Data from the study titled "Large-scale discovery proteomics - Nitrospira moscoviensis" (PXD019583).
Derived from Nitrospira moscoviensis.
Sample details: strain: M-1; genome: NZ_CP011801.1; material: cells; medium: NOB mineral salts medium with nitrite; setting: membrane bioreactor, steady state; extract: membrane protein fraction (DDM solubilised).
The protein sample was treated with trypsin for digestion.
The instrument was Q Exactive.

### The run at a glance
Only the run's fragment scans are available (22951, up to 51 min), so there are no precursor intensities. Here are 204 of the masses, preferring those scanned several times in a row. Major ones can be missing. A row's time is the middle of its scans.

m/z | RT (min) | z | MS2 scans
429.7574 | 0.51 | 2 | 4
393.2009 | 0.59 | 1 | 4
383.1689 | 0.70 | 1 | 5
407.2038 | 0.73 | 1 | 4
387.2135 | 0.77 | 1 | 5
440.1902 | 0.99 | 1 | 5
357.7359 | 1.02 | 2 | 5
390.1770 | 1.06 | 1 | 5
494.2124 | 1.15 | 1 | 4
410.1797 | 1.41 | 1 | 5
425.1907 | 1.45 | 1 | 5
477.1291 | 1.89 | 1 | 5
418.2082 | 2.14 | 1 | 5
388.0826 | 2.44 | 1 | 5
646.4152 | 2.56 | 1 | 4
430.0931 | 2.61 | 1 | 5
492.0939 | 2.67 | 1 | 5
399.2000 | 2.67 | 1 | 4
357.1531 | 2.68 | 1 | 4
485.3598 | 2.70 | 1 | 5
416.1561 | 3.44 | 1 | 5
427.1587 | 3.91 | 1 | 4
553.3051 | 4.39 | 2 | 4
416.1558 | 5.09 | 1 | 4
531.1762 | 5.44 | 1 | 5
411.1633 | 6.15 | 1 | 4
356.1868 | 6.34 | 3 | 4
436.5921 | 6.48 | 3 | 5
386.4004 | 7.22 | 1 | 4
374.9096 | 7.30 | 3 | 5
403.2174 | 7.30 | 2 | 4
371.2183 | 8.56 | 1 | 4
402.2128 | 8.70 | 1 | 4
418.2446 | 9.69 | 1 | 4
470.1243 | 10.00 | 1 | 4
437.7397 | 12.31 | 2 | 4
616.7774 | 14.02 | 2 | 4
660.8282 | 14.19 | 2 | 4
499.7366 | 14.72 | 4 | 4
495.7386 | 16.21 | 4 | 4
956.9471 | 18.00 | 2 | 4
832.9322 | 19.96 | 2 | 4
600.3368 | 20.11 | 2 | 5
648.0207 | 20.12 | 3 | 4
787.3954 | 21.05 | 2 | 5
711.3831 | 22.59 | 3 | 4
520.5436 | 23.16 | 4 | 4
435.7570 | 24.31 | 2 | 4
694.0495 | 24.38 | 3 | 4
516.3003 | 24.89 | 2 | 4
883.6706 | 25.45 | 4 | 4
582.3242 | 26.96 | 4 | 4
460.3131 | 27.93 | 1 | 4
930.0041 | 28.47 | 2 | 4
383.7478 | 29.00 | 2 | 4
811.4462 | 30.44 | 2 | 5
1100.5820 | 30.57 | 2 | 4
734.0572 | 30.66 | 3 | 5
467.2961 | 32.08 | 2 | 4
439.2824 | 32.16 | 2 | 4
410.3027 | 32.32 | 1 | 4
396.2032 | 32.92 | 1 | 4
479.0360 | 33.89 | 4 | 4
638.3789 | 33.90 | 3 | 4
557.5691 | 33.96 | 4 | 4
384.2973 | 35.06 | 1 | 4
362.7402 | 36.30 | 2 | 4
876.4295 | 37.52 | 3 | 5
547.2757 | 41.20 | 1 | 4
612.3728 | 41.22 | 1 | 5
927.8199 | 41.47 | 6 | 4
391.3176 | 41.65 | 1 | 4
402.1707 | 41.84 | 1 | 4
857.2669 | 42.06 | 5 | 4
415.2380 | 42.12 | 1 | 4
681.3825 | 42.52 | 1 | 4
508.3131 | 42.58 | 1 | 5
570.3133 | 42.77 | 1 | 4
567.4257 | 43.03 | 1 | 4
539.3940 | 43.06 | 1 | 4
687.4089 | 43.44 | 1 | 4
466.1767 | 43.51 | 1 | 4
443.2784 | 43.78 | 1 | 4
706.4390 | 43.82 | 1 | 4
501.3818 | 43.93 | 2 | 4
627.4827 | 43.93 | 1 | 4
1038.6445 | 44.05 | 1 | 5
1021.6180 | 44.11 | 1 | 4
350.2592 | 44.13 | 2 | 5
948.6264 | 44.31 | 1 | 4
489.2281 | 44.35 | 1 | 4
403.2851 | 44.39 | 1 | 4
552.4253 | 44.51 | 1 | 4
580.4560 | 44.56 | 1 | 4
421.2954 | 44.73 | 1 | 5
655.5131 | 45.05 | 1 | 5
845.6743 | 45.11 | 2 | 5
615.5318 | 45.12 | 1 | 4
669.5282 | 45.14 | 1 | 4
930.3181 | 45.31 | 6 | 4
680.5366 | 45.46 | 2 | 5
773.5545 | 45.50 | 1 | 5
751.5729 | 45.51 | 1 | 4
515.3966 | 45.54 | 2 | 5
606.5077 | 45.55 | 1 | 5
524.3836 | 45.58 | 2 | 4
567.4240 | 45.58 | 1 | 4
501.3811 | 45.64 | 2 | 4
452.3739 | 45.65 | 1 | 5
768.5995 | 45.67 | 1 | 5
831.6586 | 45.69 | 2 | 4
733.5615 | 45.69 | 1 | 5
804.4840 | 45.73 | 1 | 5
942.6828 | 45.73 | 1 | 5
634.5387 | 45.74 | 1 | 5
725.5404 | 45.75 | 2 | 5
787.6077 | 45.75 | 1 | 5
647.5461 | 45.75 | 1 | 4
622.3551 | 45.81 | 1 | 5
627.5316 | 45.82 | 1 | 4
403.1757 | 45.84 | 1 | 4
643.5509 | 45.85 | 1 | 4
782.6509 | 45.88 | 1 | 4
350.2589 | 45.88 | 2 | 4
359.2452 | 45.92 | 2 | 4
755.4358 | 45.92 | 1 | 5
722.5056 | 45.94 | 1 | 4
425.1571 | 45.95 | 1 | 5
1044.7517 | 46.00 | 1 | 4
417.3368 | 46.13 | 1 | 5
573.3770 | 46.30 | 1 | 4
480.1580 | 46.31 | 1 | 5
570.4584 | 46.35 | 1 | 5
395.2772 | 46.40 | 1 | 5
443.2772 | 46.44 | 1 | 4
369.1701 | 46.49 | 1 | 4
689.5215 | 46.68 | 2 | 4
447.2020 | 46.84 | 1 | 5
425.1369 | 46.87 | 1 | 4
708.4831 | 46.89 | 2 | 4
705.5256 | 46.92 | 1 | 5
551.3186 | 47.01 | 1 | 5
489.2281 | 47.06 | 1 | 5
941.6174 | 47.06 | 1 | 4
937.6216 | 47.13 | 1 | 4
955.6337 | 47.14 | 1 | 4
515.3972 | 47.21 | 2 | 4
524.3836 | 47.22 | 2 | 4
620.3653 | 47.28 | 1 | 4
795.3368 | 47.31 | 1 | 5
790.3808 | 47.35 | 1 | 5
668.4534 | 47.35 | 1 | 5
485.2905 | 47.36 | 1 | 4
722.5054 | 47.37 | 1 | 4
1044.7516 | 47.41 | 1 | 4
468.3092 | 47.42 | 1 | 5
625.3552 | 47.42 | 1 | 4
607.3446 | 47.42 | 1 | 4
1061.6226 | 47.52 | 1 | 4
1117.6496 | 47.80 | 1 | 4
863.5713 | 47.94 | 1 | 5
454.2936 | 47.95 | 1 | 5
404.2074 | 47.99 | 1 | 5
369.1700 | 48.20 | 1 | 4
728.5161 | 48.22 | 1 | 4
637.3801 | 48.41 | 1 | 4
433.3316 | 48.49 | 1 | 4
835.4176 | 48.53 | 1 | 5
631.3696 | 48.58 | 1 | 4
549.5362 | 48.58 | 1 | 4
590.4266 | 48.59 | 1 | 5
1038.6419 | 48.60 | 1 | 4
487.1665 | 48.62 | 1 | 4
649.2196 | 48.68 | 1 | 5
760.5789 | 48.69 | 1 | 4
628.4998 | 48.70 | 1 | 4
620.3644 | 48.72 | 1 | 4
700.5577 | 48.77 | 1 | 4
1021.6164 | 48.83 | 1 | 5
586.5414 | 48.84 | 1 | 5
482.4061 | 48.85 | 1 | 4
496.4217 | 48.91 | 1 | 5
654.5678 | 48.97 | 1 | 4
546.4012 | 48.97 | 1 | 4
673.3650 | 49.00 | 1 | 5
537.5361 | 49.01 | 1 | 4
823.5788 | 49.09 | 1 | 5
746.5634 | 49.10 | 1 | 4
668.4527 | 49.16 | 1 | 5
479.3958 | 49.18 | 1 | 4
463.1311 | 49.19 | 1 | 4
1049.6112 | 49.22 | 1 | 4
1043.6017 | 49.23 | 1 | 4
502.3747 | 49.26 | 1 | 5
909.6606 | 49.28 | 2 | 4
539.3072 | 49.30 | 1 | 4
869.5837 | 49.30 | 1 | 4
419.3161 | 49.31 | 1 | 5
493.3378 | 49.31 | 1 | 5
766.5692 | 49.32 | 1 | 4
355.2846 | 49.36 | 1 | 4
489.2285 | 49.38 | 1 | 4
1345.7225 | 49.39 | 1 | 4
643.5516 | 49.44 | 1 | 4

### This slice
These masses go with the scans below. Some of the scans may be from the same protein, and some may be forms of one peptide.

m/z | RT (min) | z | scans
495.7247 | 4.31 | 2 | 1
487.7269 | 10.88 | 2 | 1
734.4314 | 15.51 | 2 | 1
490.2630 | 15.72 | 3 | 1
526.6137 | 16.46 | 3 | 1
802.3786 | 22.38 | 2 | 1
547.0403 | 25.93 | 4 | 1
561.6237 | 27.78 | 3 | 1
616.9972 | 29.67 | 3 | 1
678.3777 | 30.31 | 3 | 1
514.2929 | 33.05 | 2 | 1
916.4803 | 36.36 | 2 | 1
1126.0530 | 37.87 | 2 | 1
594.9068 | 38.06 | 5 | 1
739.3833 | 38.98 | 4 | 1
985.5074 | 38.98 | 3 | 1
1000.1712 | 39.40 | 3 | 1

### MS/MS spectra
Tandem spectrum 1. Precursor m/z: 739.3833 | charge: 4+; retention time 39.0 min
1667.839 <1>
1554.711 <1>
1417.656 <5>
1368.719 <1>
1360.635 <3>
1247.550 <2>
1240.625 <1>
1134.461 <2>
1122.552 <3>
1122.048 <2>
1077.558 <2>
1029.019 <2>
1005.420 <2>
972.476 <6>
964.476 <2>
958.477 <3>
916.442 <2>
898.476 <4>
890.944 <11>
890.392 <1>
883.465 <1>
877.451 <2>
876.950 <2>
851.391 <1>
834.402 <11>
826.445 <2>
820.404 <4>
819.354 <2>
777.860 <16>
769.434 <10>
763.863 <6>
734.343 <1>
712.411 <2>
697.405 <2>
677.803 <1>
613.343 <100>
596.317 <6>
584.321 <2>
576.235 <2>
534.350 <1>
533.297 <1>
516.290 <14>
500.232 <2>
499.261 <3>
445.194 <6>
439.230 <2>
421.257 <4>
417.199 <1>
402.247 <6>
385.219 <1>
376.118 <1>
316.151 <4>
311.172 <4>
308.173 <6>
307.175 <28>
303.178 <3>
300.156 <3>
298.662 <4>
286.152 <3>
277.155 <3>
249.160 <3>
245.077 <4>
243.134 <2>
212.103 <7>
Annotation:
* 303.178 = y2
* 402.247 = y3
* 516.290 = y4
* 613.343 = y5
* 307.175 = y5^2+
* 712.411 = y6
* 769.434 = y7
* 385.219 = y7^2+
* 898.476 = y8
* 316.151 = b3
* 445.194 = b4
* 576.235 = b5
* 819.354 = b7
* 890.392 = b8
* 1005.420 = b9
* 1134.461 = b10
* 1247.550 = b11
* 1360.635 = b12
* 1417.656 = b13
* 1554.711 = b14
* 777.860 = b14^2+
* 834.402 = b15^2+
* 890.944 = b16^2+
* 972.476 = b17^2+
* 1029.019 = b18^2+
* 1122.048 = b20^2+
* 286.152 = y2-NH3
* 499.261 = y4-NH3
* 596.317 = y5-NH3
* 298.662 = y5-NH3^2+
* 417.199 = a4
* 212.103 = internal PN
* 243.134 = internal EL
* 245.077 = internal DE
* 249.160 = internal LY-CO
* 277.155 = internal LY
* 300.156 = internal LEG
* 308.173 = internal IGH
* 311.172 = internal VPN
* 376.118 = internal DEM
* 421.257 = internal LIGH
* 439.230 = internal PNVQ
* 1122.552 = b20^2+ M+1
Sequence: SIDEMKDADELIGHILYLEGVPNVQR, probability 0.99

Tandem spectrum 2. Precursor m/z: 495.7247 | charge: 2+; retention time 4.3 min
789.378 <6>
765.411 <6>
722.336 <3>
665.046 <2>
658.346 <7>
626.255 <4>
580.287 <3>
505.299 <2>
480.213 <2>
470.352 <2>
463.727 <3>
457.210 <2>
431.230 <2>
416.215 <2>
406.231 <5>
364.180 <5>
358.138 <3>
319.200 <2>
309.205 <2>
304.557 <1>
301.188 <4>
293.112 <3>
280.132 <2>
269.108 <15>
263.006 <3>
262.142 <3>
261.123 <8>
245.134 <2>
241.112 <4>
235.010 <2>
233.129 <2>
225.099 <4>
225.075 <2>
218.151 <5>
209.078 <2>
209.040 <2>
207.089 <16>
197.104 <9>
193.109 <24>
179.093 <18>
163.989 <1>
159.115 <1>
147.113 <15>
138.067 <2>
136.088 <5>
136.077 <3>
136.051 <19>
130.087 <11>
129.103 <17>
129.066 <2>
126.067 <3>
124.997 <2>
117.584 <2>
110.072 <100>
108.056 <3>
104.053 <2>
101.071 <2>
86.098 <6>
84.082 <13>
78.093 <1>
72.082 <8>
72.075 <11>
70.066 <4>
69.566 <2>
Annotation:
* 147.113 = y1
* 218.151 = y2
* 480.213 = y4
* 722.336 = y6
* 269.108 = b2
* 626.255 = b5
* 129.103 = y1-H2O
* 130.087 = y1-NH3
* 301.188 = y3-CH4SO
* 416.215 = y4-CH4SO
* 658.346 = y6-CH4SO
* 789.378 = y7-CH4SO
* 364.180 = b3-H2O
* 241.112 = a2
* 463.727 = prec-CH4SO^2+
* 84.082 = Imm-K-NH3
* 86.098 = Imm-L/I
* 104.053 = Imm-M
* 110.072 = Imm-H
Sequence: HMLEDM(ox)AK, probability 0.99

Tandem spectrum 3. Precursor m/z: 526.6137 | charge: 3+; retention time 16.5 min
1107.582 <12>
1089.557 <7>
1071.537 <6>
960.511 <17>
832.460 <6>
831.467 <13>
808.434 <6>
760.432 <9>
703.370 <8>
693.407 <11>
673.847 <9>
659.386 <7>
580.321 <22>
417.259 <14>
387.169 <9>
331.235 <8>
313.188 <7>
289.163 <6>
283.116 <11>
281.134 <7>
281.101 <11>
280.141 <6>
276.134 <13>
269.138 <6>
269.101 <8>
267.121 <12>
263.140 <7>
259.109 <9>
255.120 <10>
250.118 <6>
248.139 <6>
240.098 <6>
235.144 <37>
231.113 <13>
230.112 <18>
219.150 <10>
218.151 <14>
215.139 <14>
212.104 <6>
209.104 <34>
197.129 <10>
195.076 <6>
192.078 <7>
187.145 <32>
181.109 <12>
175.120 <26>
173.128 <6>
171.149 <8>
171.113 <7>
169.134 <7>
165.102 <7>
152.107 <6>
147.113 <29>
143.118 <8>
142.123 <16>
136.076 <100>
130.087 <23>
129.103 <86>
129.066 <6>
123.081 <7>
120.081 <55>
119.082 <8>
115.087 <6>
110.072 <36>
Annotation:
* 175.120 = y1
* 289.163 = y2
* 417.259 = y3
* 580.321 = y4
* 693.407 = y5
* 808.434 = y6
* 1107.582 = y9
* 263.140 = b2
* 235.144 = a2
* 280.141 = internal AHA
* 110.072 = Imm-H
* 136.076 = Imm-Y
Sequence: YVAHADLDLYKNR, probability 0.90
Looks chimeric with: LTQFQEATGRDLAK (3+), giving y1 147.113, b2 215.139, y2 218.151, y3 331.235, y6 659.386, y7 760.432, y8 831.467, y9 960.511

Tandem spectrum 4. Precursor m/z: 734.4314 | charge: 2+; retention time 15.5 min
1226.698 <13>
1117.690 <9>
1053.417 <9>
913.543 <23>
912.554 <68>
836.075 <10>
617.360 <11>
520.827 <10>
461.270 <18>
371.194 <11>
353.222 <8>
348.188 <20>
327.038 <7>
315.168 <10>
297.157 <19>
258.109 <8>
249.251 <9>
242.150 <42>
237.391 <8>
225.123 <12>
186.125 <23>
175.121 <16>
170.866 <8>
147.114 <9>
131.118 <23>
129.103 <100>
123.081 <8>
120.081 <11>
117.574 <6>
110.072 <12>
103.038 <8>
Annotation:
* 147.114 = y1
* 348.188 = y4
* 461.270 = y5
* 617.360 = y7
* 912.554 = y10
* 520.827 = y11^2+
* 1226.698 = y13
* 242.150 = b2
* 371.194 = b3
* 129.103 = y1-H2O
* 225.123 = b2-NH3
* 297.157 = internal EGK-H2O
* 315.168 = internal EGK
* 353.222 = internal PVVG
Sequence: LQEGKPVVGVLGGSK, probability 0.99

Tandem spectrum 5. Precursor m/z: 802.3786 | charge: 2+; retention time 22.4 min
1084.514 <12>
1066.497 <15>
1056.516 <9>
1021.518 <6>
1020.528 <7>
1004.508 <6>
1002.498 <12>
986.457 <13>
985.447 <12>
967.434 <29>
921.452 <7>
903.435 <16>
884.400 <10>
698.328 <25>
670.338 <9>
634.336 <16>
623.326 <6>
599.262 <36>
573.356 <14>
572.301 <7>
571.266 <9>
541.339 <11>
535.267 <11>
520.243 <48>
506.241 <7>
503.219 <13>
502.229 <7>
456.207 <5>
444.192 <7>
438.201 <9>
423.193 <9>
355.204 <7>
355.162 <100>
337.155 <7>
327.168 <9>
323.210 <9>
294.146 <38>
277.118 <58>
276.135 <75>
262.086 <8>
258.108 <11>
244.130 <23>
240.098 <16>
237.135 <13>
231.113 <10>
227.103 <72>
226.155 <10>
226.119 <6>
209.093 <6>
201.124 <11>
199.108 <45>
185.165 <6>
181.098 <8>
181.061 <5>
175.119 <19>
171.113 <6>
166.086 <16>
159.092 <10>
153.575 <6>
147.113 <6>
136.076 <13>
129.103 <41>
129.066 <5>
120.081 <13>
Annotation:
* 166.086 = y1
* 294.146 = y2
* 423.193 = y3
* 520.243 = y4
* 262.086 = b2
* 599.262 = b5
* 698.328 = b6
* 884.400 = b8
* 985.447 = b9
* 1084.514 = b10
* 276.135 = y2-H2O
* 277.118 = y2-NH3
* 502.229 = y4-H2O
* 503.219 = y4-NH3
* 444.192 = b4-H2O
* 535.267 = b5-CH4SO
* 634.336 = b6-CH4SO
* 921.452 = b9-CH4SO
* 967.434 = b9-H2O
* 1066.497 = b10-H2O
* 571.266 = a5
* 670.338 = a6
* 1056.516 = a10
* 337.155 = internal PEQ-H2O
* 355.162 = internal PEQ
* 120.081 = Imm-F
* 986.457 = b9 M+1
Sequence: M(ox)NTVHVGETVPEQF, probability 0.99

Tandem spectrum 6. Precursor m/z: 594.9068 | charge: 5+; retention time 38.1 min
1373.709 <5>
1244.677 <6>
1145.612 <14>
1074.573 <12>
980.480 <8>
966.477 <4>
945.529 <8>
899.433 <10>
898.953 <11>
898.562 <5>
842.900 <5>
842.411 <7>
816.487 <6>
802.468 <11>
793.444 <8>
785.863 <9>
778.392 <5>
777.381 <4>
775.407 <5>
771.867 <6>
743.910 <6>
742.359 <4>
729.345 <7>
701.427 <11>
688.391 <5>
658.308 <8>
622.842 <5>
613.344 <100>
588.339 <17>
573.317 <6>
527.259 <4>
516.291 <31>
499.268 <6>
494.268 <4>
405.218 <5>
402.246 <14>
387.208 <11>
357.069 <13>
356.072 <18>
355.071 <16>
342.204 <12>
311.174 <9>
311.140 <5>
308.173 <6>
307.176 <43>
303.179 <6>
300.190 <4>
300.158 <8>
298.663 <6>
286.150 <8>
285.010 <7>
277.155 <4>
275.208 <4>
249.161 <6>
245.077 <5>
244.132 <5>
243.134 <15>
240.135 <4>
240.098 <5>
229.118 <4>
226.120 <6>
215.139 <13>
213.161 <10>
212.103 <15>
Compared with scan 1, the neutral mass is about 15.99 Da heavier. The peaks in common include that scan's y2, y3, y4, y5 and y5^2+. Moved by the same mass, divided by the ion's charge: that scan's b14^2+ to 785.863, b15^2+ to 842.411, b16^2+ to 898.953, b17^2+ to 980.480.
Annotation:
* 303.179 = y2
* 402.246 = y3
* 516.291 = y4
* 613.344 = y5
* 307.176 = y5^2+
* 785.863 = b14^2+
* 842.411 = b15^2+
* 898.953 = b16^2+
* 980.480 = b17^2+
* 286.150 = y2-NH3
* 499.268 = y4-NH3
* 298.663 = y5-NH3^2+
* 300.158 = internal LEG
* 308.173 = internal IGH
* 311.174 = internal VPN
Sequence: SIDEM(ox)KDADELIGHILYLEGVPNVQR, probability 0.90

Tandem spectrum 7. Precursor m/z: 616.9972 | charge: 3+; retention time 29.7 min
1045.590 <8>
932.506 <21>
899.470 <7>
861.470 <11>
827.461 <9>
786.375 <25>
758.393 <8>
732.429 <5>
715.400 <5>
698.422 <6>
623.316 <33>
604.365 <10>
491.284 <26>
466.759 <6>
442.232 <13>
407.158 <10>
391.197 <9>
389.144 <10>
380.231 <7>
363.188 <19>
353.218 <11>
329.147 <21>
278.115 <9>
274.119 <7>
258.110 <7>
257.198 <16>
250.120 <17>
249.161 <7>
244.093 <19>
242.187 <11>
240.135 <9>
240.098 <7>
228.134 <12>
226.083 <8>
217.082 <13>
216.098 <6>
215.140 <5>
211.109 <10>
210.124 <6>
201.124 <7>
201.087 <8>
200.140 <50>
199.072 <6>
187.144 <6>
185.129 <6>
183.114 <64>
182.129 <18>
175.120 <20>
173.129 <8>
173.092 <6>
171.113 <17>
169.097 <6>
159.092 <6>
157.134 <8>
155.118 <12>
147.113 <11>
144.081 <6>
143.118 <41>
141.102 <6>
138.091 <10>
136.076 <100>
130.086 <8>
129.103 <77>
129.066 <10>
Annotation:
* 363.188 = y3
* 491.284 = y4
* 604.365 = y5
* 732.429 = y6
* 861.470 = y7
* 932.506 = y8
* 466.759 = y8^2+
* 1045.590 = y9
* 228.134 = b2
* 217.082 = y2-H2O
* 173.092 = y3-H2O^2+
* 715.400 = y6-NH3
* 210.124 = b2-H2O
* 211.109 = b2-NH3
* 380.231 = b4-H2O
* 623.316 = b6-H2O
* 786.375 = b7-H2O
* 899.470 = b8-H2O
* 200.140 = a2
* 329.147 = internal AEQ
* 389.144 = internal ENY-H2O
* 391.197 = internal NYL
* 407.158 = internal ENY
* 442.232 = internal LAEQ
* 136.076 = Imm-Y
Sequence: QVGLENYLAEQIKKES, probability 0.99

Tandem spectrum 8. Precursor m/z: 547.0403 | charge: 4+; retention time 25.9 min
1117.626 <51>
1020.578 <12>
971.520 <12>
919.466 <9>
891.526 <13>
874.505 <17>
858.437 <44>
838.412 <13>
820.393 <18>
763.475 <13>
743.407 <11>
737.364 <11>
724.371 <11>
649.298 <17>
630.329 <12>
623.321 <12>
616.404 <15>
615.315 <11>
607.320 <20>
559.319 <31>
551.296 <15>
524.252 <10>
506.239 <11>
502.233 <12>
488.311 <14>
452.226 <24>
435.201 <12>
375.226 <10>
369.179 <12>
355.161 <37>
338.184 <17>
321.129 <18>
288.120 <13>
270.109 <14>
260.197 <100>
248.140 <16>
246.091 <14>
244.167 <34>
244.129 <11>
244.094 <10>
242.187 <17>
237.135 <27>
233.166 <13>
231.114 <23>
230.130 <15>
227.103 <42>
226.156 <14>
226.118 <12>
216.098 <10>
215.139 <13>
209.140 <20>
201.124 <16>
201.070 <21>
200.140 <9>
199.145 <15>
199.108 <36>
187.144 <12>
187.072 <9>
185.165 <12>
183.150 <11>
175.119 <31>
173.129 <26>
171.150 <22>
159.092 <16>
Annotation:
* 260.197 = y2
* 375.226 = y3
* 488.311 = y4
* 616.404 = y5
* 763.475 = y6
* 891.526 = y7
* 1020.578 = y8
* 1117.626 = y9
* 559.319 = y9^2+
* 246.091 = b2
* 242.187 = y2-H2O
* 874.505 = y7-NH3
* 743.407 = y13-H2O^2+
* 270.109 = internal GET-H2O
* 288.120 = internal GET
* 338.184 = internal TVH
* 355.161 = internal PEQ
* 452.226 = internal NTVH
* 502.233 = internal PEQF
* 630.329 = internal PEQFK
Sequence: MNTVHVGETVPEQFKLDLK, probability 0.99

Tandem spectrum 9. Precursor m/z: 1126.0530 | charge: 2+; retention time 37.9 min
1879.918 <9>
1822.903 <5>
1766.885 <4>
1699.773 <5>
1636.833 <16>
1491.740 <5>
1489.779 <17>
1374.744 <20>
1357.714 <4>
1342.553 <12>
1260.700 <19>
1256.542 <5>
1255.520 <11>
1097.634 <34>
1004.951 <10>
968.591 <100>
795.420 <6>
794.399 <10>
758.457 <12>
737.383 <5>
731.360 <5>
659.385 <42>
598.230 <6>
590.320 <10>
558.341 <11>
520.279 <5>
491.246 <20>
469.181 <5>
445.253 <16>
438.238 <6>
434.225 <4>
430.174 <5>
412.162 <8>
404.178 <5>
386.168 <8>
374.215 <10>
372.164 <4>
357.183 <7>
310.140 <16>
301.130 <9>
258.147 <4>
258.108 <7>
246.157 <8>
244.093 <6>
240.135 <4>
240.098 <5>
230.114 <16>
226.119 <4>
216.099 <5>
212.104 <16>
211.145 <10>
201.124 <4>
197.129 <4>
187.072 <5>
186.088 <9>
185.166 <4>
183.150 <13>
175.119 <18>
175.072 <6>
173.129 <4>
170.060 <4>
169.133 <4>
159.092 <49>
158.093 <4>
Annotation:
* 175.119 = y1
* 246.157 = y2
* 374.215 = y3
* 445.253 = y4
* 558.341 = y5
* 659.385 = y6
* 758.457 = y7
* 968.591 = y9
* 1097.634 = y10
* 1260.700 = y11
* 1374.744 = y12
* 1489.779 = y13
* 1636.833 = y14
* 1822.903 = y16
* 1879.918 = y17
* 186.088 = b2
* 372.164 = b3
* 1357.714 = y12-NH3
* 412.162 = b4-NH3
* 469.181 = b5-NH3
* 598.230 = b6-NH3
* 158.093 = a2
* 173.129 = internal VT-CO
* 183.150 = internal PL-CO
* 187.072 = internal GE
* 201.124 = internal VT
* 211.145 = internal PL
* 244.093 = internal GGE
* 301.130 = internal NW
* 430.174 = internal WGGE
* 159.092 = Imm-W
Sequence: ANWGGEFDNYEPLVTLAQAR, probability 0.90

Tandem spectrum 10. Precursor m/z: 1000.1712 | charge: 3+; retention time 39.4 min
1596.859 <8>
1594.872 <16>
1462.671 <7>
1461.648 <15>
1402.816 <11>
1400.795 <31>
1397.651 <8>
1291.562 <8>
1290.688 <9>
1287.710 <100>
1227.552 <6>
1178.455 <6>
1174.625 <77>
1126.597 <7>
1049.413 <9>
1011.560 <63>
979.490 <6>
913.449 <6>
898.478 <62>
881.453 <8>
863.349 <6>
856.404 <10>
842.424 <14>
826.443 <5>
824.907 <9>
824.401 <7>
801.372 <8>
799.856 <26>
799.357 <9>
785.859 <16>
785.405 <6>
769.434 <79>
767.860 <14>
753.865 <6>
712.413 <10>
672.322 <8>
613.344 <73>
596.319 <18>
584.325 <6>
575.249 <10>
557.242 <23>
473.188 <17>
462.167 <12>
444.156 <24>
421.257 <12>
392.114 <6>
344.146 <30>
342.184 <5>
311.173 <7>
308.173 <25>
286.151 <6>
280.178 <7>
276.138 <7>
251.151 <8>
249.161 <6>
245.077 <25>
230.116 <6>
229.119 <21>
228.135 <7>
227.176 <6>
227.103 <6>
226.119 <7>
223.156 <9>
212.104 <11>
Relative to scan 6, this peptide measures about 27.99 Da heavier. Recurring here: scan 6's y5. Moved by the same mass, divided by the ion's charge: that scan's b14^2+ to 799.856, b15^2+ to 856.404.
Annotation:
* 613.344 = y5
* 712.413 = y6
* 769.434 = y7
* 898.478 = y8
* 1011.560 = y9
* 1174.625 = y10
* 1287.710 = y11
* 1400.795 = y12
* 1594.872 = y14
* 229.119 = b2
* 344.146 = b3
* 473.188 = b4
* 863.349 = b7
* 1049.413 = b9
* 1178.455 = b10
* 1461.648 = b13
* 799.856 = b14^2+
* 856.404 = b15^2+
* 286.151 = y2-NH3
* 596.319 = y5-NH3
* 881.453 = y8-NH3
* 1397.651 = b13-CH4SO
* 212.104 = internal PN
* 223.156 = internal HI-CO
* 227.176 = internal LI
* 228.135 = internal VQ
* 245.077 = internal DE
* 251.151 = internal HI
* 276.138 = internal M(ox)K
* 308.173 = internal IGH
* 311.173 = internal VPN
* 392.114 = internal DEM(ox)
* 421.257 = internal LIGH
Sequence: (fo)-SIDEM(ox)KDADELIGHILYLEGVPNVQR, probability 0.75; else S(fo)IDEM(ox)KDADELIGHILYLEGVPNVQR, probability 0.10
These differ only in where the modification sits.

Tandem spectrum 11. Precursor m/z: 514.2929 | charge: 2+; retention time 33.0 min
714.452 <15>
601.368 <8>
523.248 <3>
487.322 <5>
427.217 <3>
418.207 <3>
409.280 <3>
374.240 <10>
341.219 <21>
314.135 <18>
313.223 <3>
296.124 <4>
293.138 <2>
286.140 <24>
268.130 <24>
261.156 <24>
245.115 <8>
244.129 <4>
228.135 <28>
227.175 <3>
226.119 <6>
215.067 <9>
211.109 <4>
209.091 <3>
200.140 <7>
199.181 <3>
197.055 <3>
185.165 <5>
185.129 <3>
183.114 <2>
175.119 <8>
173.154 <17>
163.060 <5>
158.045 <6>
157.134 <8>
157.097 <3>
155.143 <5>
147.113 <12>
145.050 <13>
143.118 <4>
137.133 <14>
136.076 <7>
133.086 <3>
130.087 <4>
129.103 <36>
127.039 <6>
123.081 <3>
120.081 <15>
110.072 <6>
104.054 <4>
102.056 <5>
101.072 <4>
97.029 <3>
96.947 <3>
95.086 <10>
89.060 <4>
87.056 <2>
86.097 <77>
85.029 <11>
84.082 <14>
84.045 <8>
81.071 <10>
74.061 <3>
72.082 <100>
Annotation:
* 147.113 = y1
* 261.156 = y2
* 374.240 = y3
* 487.322 = y4
* 601.368 = y5
* 714.452 = y6
* 158.045 = b1
* 215.067 = b2
* 314.135 = b3
* 427.217 = b4
* 129.103 = y1-H2O
* 130.087 = y1-NH3
* 244.129 = y2-NH3
* 197.055 = b2-H2O
* 296.124 = b3-H2O
* 523.248 = b5-H2O
* 286.140 = a3
* 157.097 = internal GV
* 199.181 = internal LL-CO
* 200.140 = internal IN-CO
* 227.175 = internal LL
* 228.135 = internal IN
* 341.219 = internal INL
* 72.082 = Imm-V
* 84.045 = Imm-E-H2O
* 84.082 = Imm-K-NH3
* 86.097 = Imm-L/I
* 87.056 = Imm-N
* 102.056 = Imm-E
Sequence: (fo)-EGVINLLNK, probability 0.90

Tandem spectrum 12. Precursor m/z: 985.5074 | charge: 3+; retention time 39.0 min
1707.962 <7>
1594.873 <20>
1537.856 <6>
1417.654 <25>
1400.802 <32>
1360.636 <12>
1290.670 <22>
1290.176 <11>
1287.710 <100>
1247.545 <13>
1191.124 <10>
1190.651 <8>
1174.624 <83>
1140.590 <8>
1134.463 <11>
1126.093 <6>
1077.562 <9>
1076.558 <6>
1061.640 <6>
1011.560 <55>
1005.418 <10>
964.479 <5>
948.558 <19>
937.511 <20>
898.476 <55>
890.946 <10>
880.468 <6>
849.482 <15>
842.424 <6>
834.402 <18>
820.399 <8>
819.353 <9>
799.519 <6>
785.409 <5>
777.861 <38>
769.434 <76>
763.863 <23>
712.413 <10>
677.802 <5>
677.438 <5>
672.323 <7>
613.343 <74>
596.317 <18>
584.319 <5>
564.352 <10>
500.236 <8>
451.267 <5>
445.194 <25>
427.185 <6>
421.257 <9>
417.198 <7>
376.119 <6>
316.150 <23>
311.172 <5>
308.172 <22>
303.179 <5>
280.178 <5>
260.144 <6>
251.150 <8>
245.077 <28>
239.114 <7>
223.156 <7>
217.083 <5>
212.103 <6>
The same neutral mass as scan 1, in a different charge state and at about the same time. The peaks in common include that scan's b14^2+, b15^2+, b16^2+, y2, y5, y6, y7 and y8.
Annotation:
* 303.179 = y2
* 613.343 = y5
* 712.413 = y6
* 769.434 = y7
* 898.476 = y8
* 1011.560 = y9
* 1174.624 = y10
* 1287.710 = y11
* 1400.802 = y12
* 1537.856 = y13
* 1594.873 = y14
* 1707.962 = y15
* 1126.093 = y20^2+
* 316.150 = b3
* 445.194 = b4
* 819.353 = b7
* 1005.418 = b9
* 1134.463 = b10
* 1247.545 = b11
* 1360.636 = b12
* 1417.654 = b13
* 777.861 = b14^2+
* 834.402 = b15^2+
* 890.946 = b16^2+
* 596.317 = y5-NH3
* 880.468 = y8-H2O
* 427.185 = b4-H2O
* 417.198 = a4
* 212.103 = internal PN
* 217.083 = internal DE-CO
* 223.156 = internal HI-CO
* 245.077 = internal DE
* 251.150 = internal HI
* 260.144 = internal MK
* 308.172 = internal IGH
* 311.172 = internal VPN
* 376.119 = internal DEM
* 421.257 = internal LIGH
Sequence: SIDEMKDADELIGHILYLEGVPNVQR, probability 0.99
Looks chimeric with: HTLVLIDGVIVNSPTTGAYDFGNLTAENIDRIEILR (4+), giving b2 239.114, b4 451.267, b5 564.352, b6 677.438, y6 799.519, b8 849.482, b9 948.558, b10 1061.640

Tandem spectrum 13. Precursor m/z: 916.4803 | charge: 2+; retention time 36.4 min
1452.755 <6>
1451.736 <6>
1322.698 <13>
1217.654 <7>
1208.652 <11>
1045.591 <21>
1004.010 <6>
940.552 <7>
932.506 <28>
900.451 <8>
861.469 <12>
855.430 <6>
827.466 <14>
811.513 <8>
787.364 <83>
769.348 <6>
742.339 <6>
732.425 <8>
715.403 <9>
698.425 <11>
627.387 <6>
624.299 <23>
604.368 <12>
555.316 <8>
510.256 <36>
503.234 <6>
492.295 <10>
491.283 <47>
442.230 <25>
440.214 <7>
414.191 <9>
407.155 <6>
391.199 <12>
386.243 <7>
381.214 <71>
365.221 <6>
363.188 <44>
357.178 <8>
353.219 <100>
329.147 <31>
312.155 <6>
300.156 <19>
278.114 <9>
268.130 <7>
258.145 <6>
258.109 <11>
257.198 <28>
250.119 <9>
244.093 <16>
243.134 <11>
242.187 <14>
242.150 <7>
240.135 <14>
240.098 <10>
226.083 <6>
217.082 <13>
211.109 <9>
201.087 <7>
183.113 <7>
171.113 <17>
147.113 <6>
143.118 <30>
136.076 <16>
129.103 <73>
Against scan 7, the neutral mass is about 17.02 Da lighter. Recurring here: scan 7's y3, y4, y5, y6, y7, y8 and y9. Shifted by that mass: that scan's b2 to 211.109.
Annotation:
* 363.188 = y3
* 491.283 = y4
* 604.368 = y5
* 732.425 = y6
* 861.469 = y7
* 932.506 = y8
* 1045.591 = y9
* 1208.652 = y10
* 1322.698 = y11
* 1451.736 = y12
* 211.109 = b2
* 268.130 = b3
* 381.214 = b4
* 510.256 = b5
* 624.299 = b6
* 787.364 = b7
* 900.451 = b8
* 217.082 = y2-H2O
* 715.403 = y6-NH3
* 250.119 = b3-H2O
* 769.348 = b7-H2O
* 183.113 = a2
* 240.135 = a3
* 353.219 = a4
* 143.118 = internal GL-CO
* 171.113 = internal GL
* 201.087 = internal AE
* 226.083 = internal EN-H2O
* 240.098 = internal EQ-H2O
* 242.150 = internal QI
* 242.187 = internal IK
* 243.134 = internal LE
* 244.093 = internal EN
* 257.198 = internal KK
* 258.109 = internal EQ
* 258.145 = internal KE
* 278.114 = internal NY
* 300.156 = internal GLE
* 329.147 = internal AEQ
* 357.178 = internal LEN
* 386.243 = internal KKE
* 391.199 = internal NYL
* 407.155 = internal ENY
* 442.230 = internal LAEQ
* 136.076 = Imm-Y
Sequence: (pyro)-QVGLENYLAEQIKKES, probability 0.99

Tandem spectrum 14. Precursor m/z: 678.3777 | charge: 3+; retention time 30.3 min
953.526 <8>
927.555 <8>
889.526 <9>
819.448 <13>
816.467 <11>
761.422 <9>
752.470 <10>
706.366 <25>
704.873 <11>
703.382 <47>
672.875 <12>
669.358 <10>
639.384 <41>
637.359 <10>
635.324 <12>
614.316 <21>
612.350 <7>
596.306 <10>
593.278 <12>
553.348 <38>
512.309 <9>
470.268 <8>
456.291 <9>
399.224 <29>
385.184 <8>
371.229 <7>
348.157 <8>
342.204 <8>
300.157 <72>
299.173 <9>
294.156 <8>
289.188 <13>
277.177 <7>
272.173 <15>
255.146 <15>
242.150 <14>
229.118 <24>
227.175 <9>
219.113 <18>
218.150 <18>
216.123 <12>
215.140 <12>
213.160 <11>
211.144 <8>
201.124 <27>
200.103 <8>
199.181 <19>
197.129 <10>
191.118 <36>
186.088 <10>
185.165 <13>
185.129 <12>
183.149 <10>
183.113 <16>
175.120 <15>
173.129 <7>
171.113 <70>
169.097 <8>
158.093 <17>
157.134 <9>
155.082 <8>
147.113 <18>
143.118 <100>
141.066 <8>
Annotation:
* 147.113 = y1
* 218.150 = y2
* 289.188 = y3
* 703.382 = y7
* 816.467 = y8
* 953.526 = y9
* 669.358 = y15^2+
* 704.873 = y16^2+
* 761.422 = y17^2+
* 171.113 = b2
* 300.157 = b3
* 399.224 = b4
* 512.309 = b5
* 201.124 = y2-NH3
* 639.384 = y7-CH4SO
* 752.470 = y8-CH4SO
* 889.526 = y9-CH4SO
* 637.359 = y15-CH4SO^2+
* 672.875 = y16-CH4SO^2+
* 143.118 = a2
* 371.229 = a4
* 155.082 = internal PG
* 157.134 = internal IA-CO
* 183.149 = internal LP-CO
* 185.129 = internal IA
* 185.165 = internal VI-CO
* 186.088 = internal GAG
* 199.181 = internal II-CO
* 200.103 = internal AGA
* 211.144 = internal LP
* 213.160 = internal VI
* 227.175 = internal II
* 229.118 = internal EV
* 242.150 = internal IAG
* 342.204 = internal IEV
Sequence: GIEVIIAGAGGAAHLPGM(ox)LAAK, probability 0.99

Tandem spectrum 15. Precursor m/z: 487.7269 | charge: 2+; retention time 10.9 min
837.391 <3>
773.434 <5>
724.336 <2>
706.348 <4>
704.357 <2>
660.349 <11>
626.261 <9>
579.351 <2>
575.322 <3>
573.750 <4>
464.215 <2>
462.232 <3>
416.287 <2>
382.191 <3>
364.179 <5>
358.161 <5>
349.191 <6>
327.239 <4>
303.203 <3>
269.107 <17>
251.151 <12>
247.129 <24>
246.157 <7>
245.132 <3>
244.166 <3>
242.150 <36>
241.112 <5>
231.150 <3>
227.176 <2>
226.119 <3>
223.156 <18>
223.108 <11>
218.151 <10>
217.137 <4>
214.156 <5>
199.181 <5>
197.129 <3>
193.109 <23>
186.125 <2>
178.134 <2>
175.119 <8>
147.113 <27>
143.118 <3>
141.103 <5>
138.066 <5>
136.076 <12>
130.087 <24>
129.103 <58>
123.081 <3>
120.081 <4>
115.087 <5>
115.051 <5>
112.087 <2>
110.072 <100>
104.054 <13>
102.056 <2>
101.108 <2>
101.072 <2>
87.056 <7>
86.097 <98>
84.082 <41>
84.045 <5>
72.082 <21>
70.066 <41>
Against scan 2, the neutral mass is about 16.00 Da lighter. Recurring here: scan 2's b2, b5, y1 and y2. Shifted by that mass: that scan's y4 to 464.215, y6 to 706.348.
Annotation:
* 147.113 = y1
* 218.151 = y2
* 349.191 = y3
* 464.215 = y4
* 706.348 = y6
* 837.391 = y7
* 269.107 = b2
* 382.191 = b3
* 626.261 = b5
* 129.103 = y1-H2O
* 130.087 = y1-NH3
* 364.179 = b3-H2O
* 241.112 = a2
* 217.137 = internal ML-CO
* 245.132 = internal ML
* 358.161 = internal LED
* 84.045 = Imm-E-H2O
* 84.082 = Imm-K-NH3
* 86.097 = Imm-L/I
* 101.108 = Imm-K
* 102.056 = Imm-E
* 104.054 = Imm-M
* 110.072 = Imm-H
Sequence: HMLEDMAK, probability 0.99

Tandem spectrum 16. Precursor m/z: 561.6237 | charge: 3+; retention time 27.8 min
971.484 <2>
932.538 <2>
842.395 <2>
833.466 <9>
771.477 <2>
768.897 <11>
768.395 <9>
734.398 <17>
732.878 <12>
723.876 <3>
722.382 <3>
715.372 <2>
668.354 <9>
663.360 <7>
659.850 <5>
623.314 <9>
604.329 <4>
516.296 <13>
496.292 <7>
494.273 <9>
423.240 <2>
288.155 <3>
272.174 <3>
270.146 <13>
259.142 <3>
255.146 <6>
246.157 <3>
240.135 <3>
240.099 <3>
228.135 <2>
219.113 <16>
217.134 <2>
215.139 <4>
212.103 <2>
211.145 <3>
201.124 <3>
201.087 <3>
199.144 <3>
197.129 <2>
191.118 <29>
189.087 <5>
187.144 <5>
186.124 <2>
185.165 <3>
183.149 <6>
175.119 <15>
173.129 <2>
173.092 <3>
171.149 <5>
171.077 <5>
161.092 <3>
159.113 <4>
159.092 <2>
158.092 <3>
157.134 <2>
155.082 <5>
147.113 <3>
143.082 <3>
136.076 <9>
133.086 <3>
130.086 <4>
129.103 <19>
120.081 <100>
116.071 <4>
Annotation:
* 175.119 = y1
* 423.240 = y3
* 494.273 = y4
* 623.314 = y5
* 722.382 = y6
* 496.292 = y8^2+
* 604.329 = y10^2+
* 668.354 = y11^2+
* 732.878 = y12^2+
* 768.395 = y13^2+
* 219.113 = b2
* 158.092 = y1-NH3
* 259.142 = y2-NH3
* 659.850 = y11-NH3^2+
* 723.876 = y12-H2O^2+
* 191.118 = a2
* 173.092 = internal AE-CO
* 201.087 = internal AE
* 120.081 = Imm-F
* 768.897 = y13^2+ M+1
Sequence: FAEQTDRLVEAFTR, probability 0.99
Looks chimeric with: STVVAFPFPR (2+), giving b2 189.087, y2 272.174, b3 288.155, y4 516.296, y5 663.360, y6 734.398, y7 833.466, y8 932.538

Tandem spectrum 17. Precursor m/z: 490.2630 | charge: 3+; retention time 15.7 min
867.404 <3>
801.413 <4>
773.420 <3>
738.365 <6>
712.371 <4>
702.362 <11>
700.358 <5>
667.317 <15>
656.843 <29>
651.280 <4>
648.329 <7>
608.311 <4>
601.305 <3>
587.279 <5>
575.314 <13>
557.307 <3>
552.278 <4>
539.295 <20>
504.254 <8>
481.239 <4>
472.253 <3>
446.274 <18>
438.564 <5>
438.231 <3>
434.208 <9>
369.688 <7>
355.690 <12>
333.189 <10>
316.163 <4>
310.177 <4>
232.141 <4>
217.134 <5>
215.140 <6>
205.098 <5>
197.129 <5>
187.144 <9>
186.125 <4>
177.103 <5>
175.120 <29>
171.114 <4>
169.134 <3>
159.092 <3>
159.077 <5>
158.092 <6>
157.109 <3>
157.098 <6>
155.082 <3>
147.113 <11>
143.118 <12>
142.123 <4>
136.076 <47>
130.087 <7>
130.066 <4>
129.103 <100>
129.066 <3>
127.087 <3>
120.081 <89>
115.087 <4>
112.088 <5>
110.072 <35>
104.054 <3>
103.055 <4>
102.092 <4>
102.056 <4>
Annotation:
* 175.120 = y1
* 232.141 = y2
* 333.189 = y3
* 446.274 = y4
* 575.314 = y5
* 712.371 = y6
* 608.311 = y10^2+
* 656.843 = y11^2+
* 438.231 = y11^3+
* 157.098 = b2
* 157.109 = y1-H2O
* 158.092 = y1-NH3
* 316.163 = y3-NH3
* 557.307 = y5-H2O
* 648.329 = y11-NH3^2+
* 129.103 = a2
* 159.077 = internal TG
* 169.134 = internal VP-CO
* 187.144 = internal IT-CO
* 197.129 = internal VP
* 215.140 = internal IT
* 481.239 = internal HEIT
* 504.254 = internal FREA
* 738.365 = internal PFREAH
* 102.056 = Imm-E
* 110.072 = Imm-H
* 112.088 = Imm-R-NH3
* 120.081 = Imm-F
Sequence: GVPFREAHEITGR, probability 0.99

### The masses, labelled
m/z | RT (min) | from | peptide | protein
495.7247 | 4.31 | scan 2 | HMLEDM(ox)AK | bfrB
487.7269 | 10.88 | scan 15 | HMLEDMAK | bfrB
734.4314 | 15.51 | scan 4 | LQEGKPVVGVLGGSK | purE
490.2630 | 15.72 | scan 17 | GVPFREAHEITGR | argH
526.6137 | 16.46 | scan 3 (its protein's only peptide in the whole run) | YVAHADLDLYKNR | Outer membrane protein (A0A0K2GDC3) (rests on one peptide)
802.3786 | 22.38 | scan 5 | M(ox)NTVHVGETVPEQF | bfrB
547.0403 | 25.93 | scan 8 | MNTVHVGETVPEQFKLDLK | bfrB
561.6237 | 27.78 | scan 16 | FAEQTDRLVEAFTR | argH
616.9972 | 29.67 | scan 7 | QVGLENYLAEQIKKES | bfrB
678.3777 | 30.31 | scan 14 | GIEVIIAGAGGAAHLPGM(ox)LAAK | purE
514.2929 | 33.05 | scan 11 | (fo)-EGVINLLNK | bfrB
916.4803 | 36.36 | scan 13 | (pyro)-QVGLENYLAEQIKKES | bfrB
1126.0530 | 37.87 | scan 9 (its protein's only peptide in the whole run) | ANWGGEFDNYEPLVTLAQAR | Haem-binding uptake Tiki superfamily ChaN domain-containing protein (A0A0K2G6V1) (rests on one peptide)
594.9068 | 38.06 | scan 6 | SIDEM(ox)KDADELIGHILYLEGVPNVQR | bfrB
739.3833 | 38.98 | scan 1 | SIDEMKDADELIGHILYLEGVPNVQR | bfrB
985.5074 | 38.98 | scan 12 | SIDEMKDADELIGHILYLEGVPNVQR | bfrB
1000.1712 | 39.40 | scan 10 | (fo)-SIDEM(ox)KDADELIGHILYLEGVPNVQR (site uncertain) | bfrB

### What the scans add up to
- Scans 1, 2, 5, 6, 7, 8, 10, 11, 12, 13 and 15: 6 peptides of Bacterioferritin (bfrB, A0A0K2G8K8). These scans cover residues 5-13, 48-92, 118-125 and 143-158 of its 158 residues.
- Scans 4 and 14: 2 peptides of N5-carboxyaminoimidazole ribonucleotide mutase (purE, A0A0K2GI72). These scans cover residues 19-33 and 78-99 of its 196 residues.
- Scans 16 and 17: 2 peptides of Argininosuccinate lyase (argH, A0A0K2G7A4). These scans cover residues 21-34 and 390-402 of its 469 residues.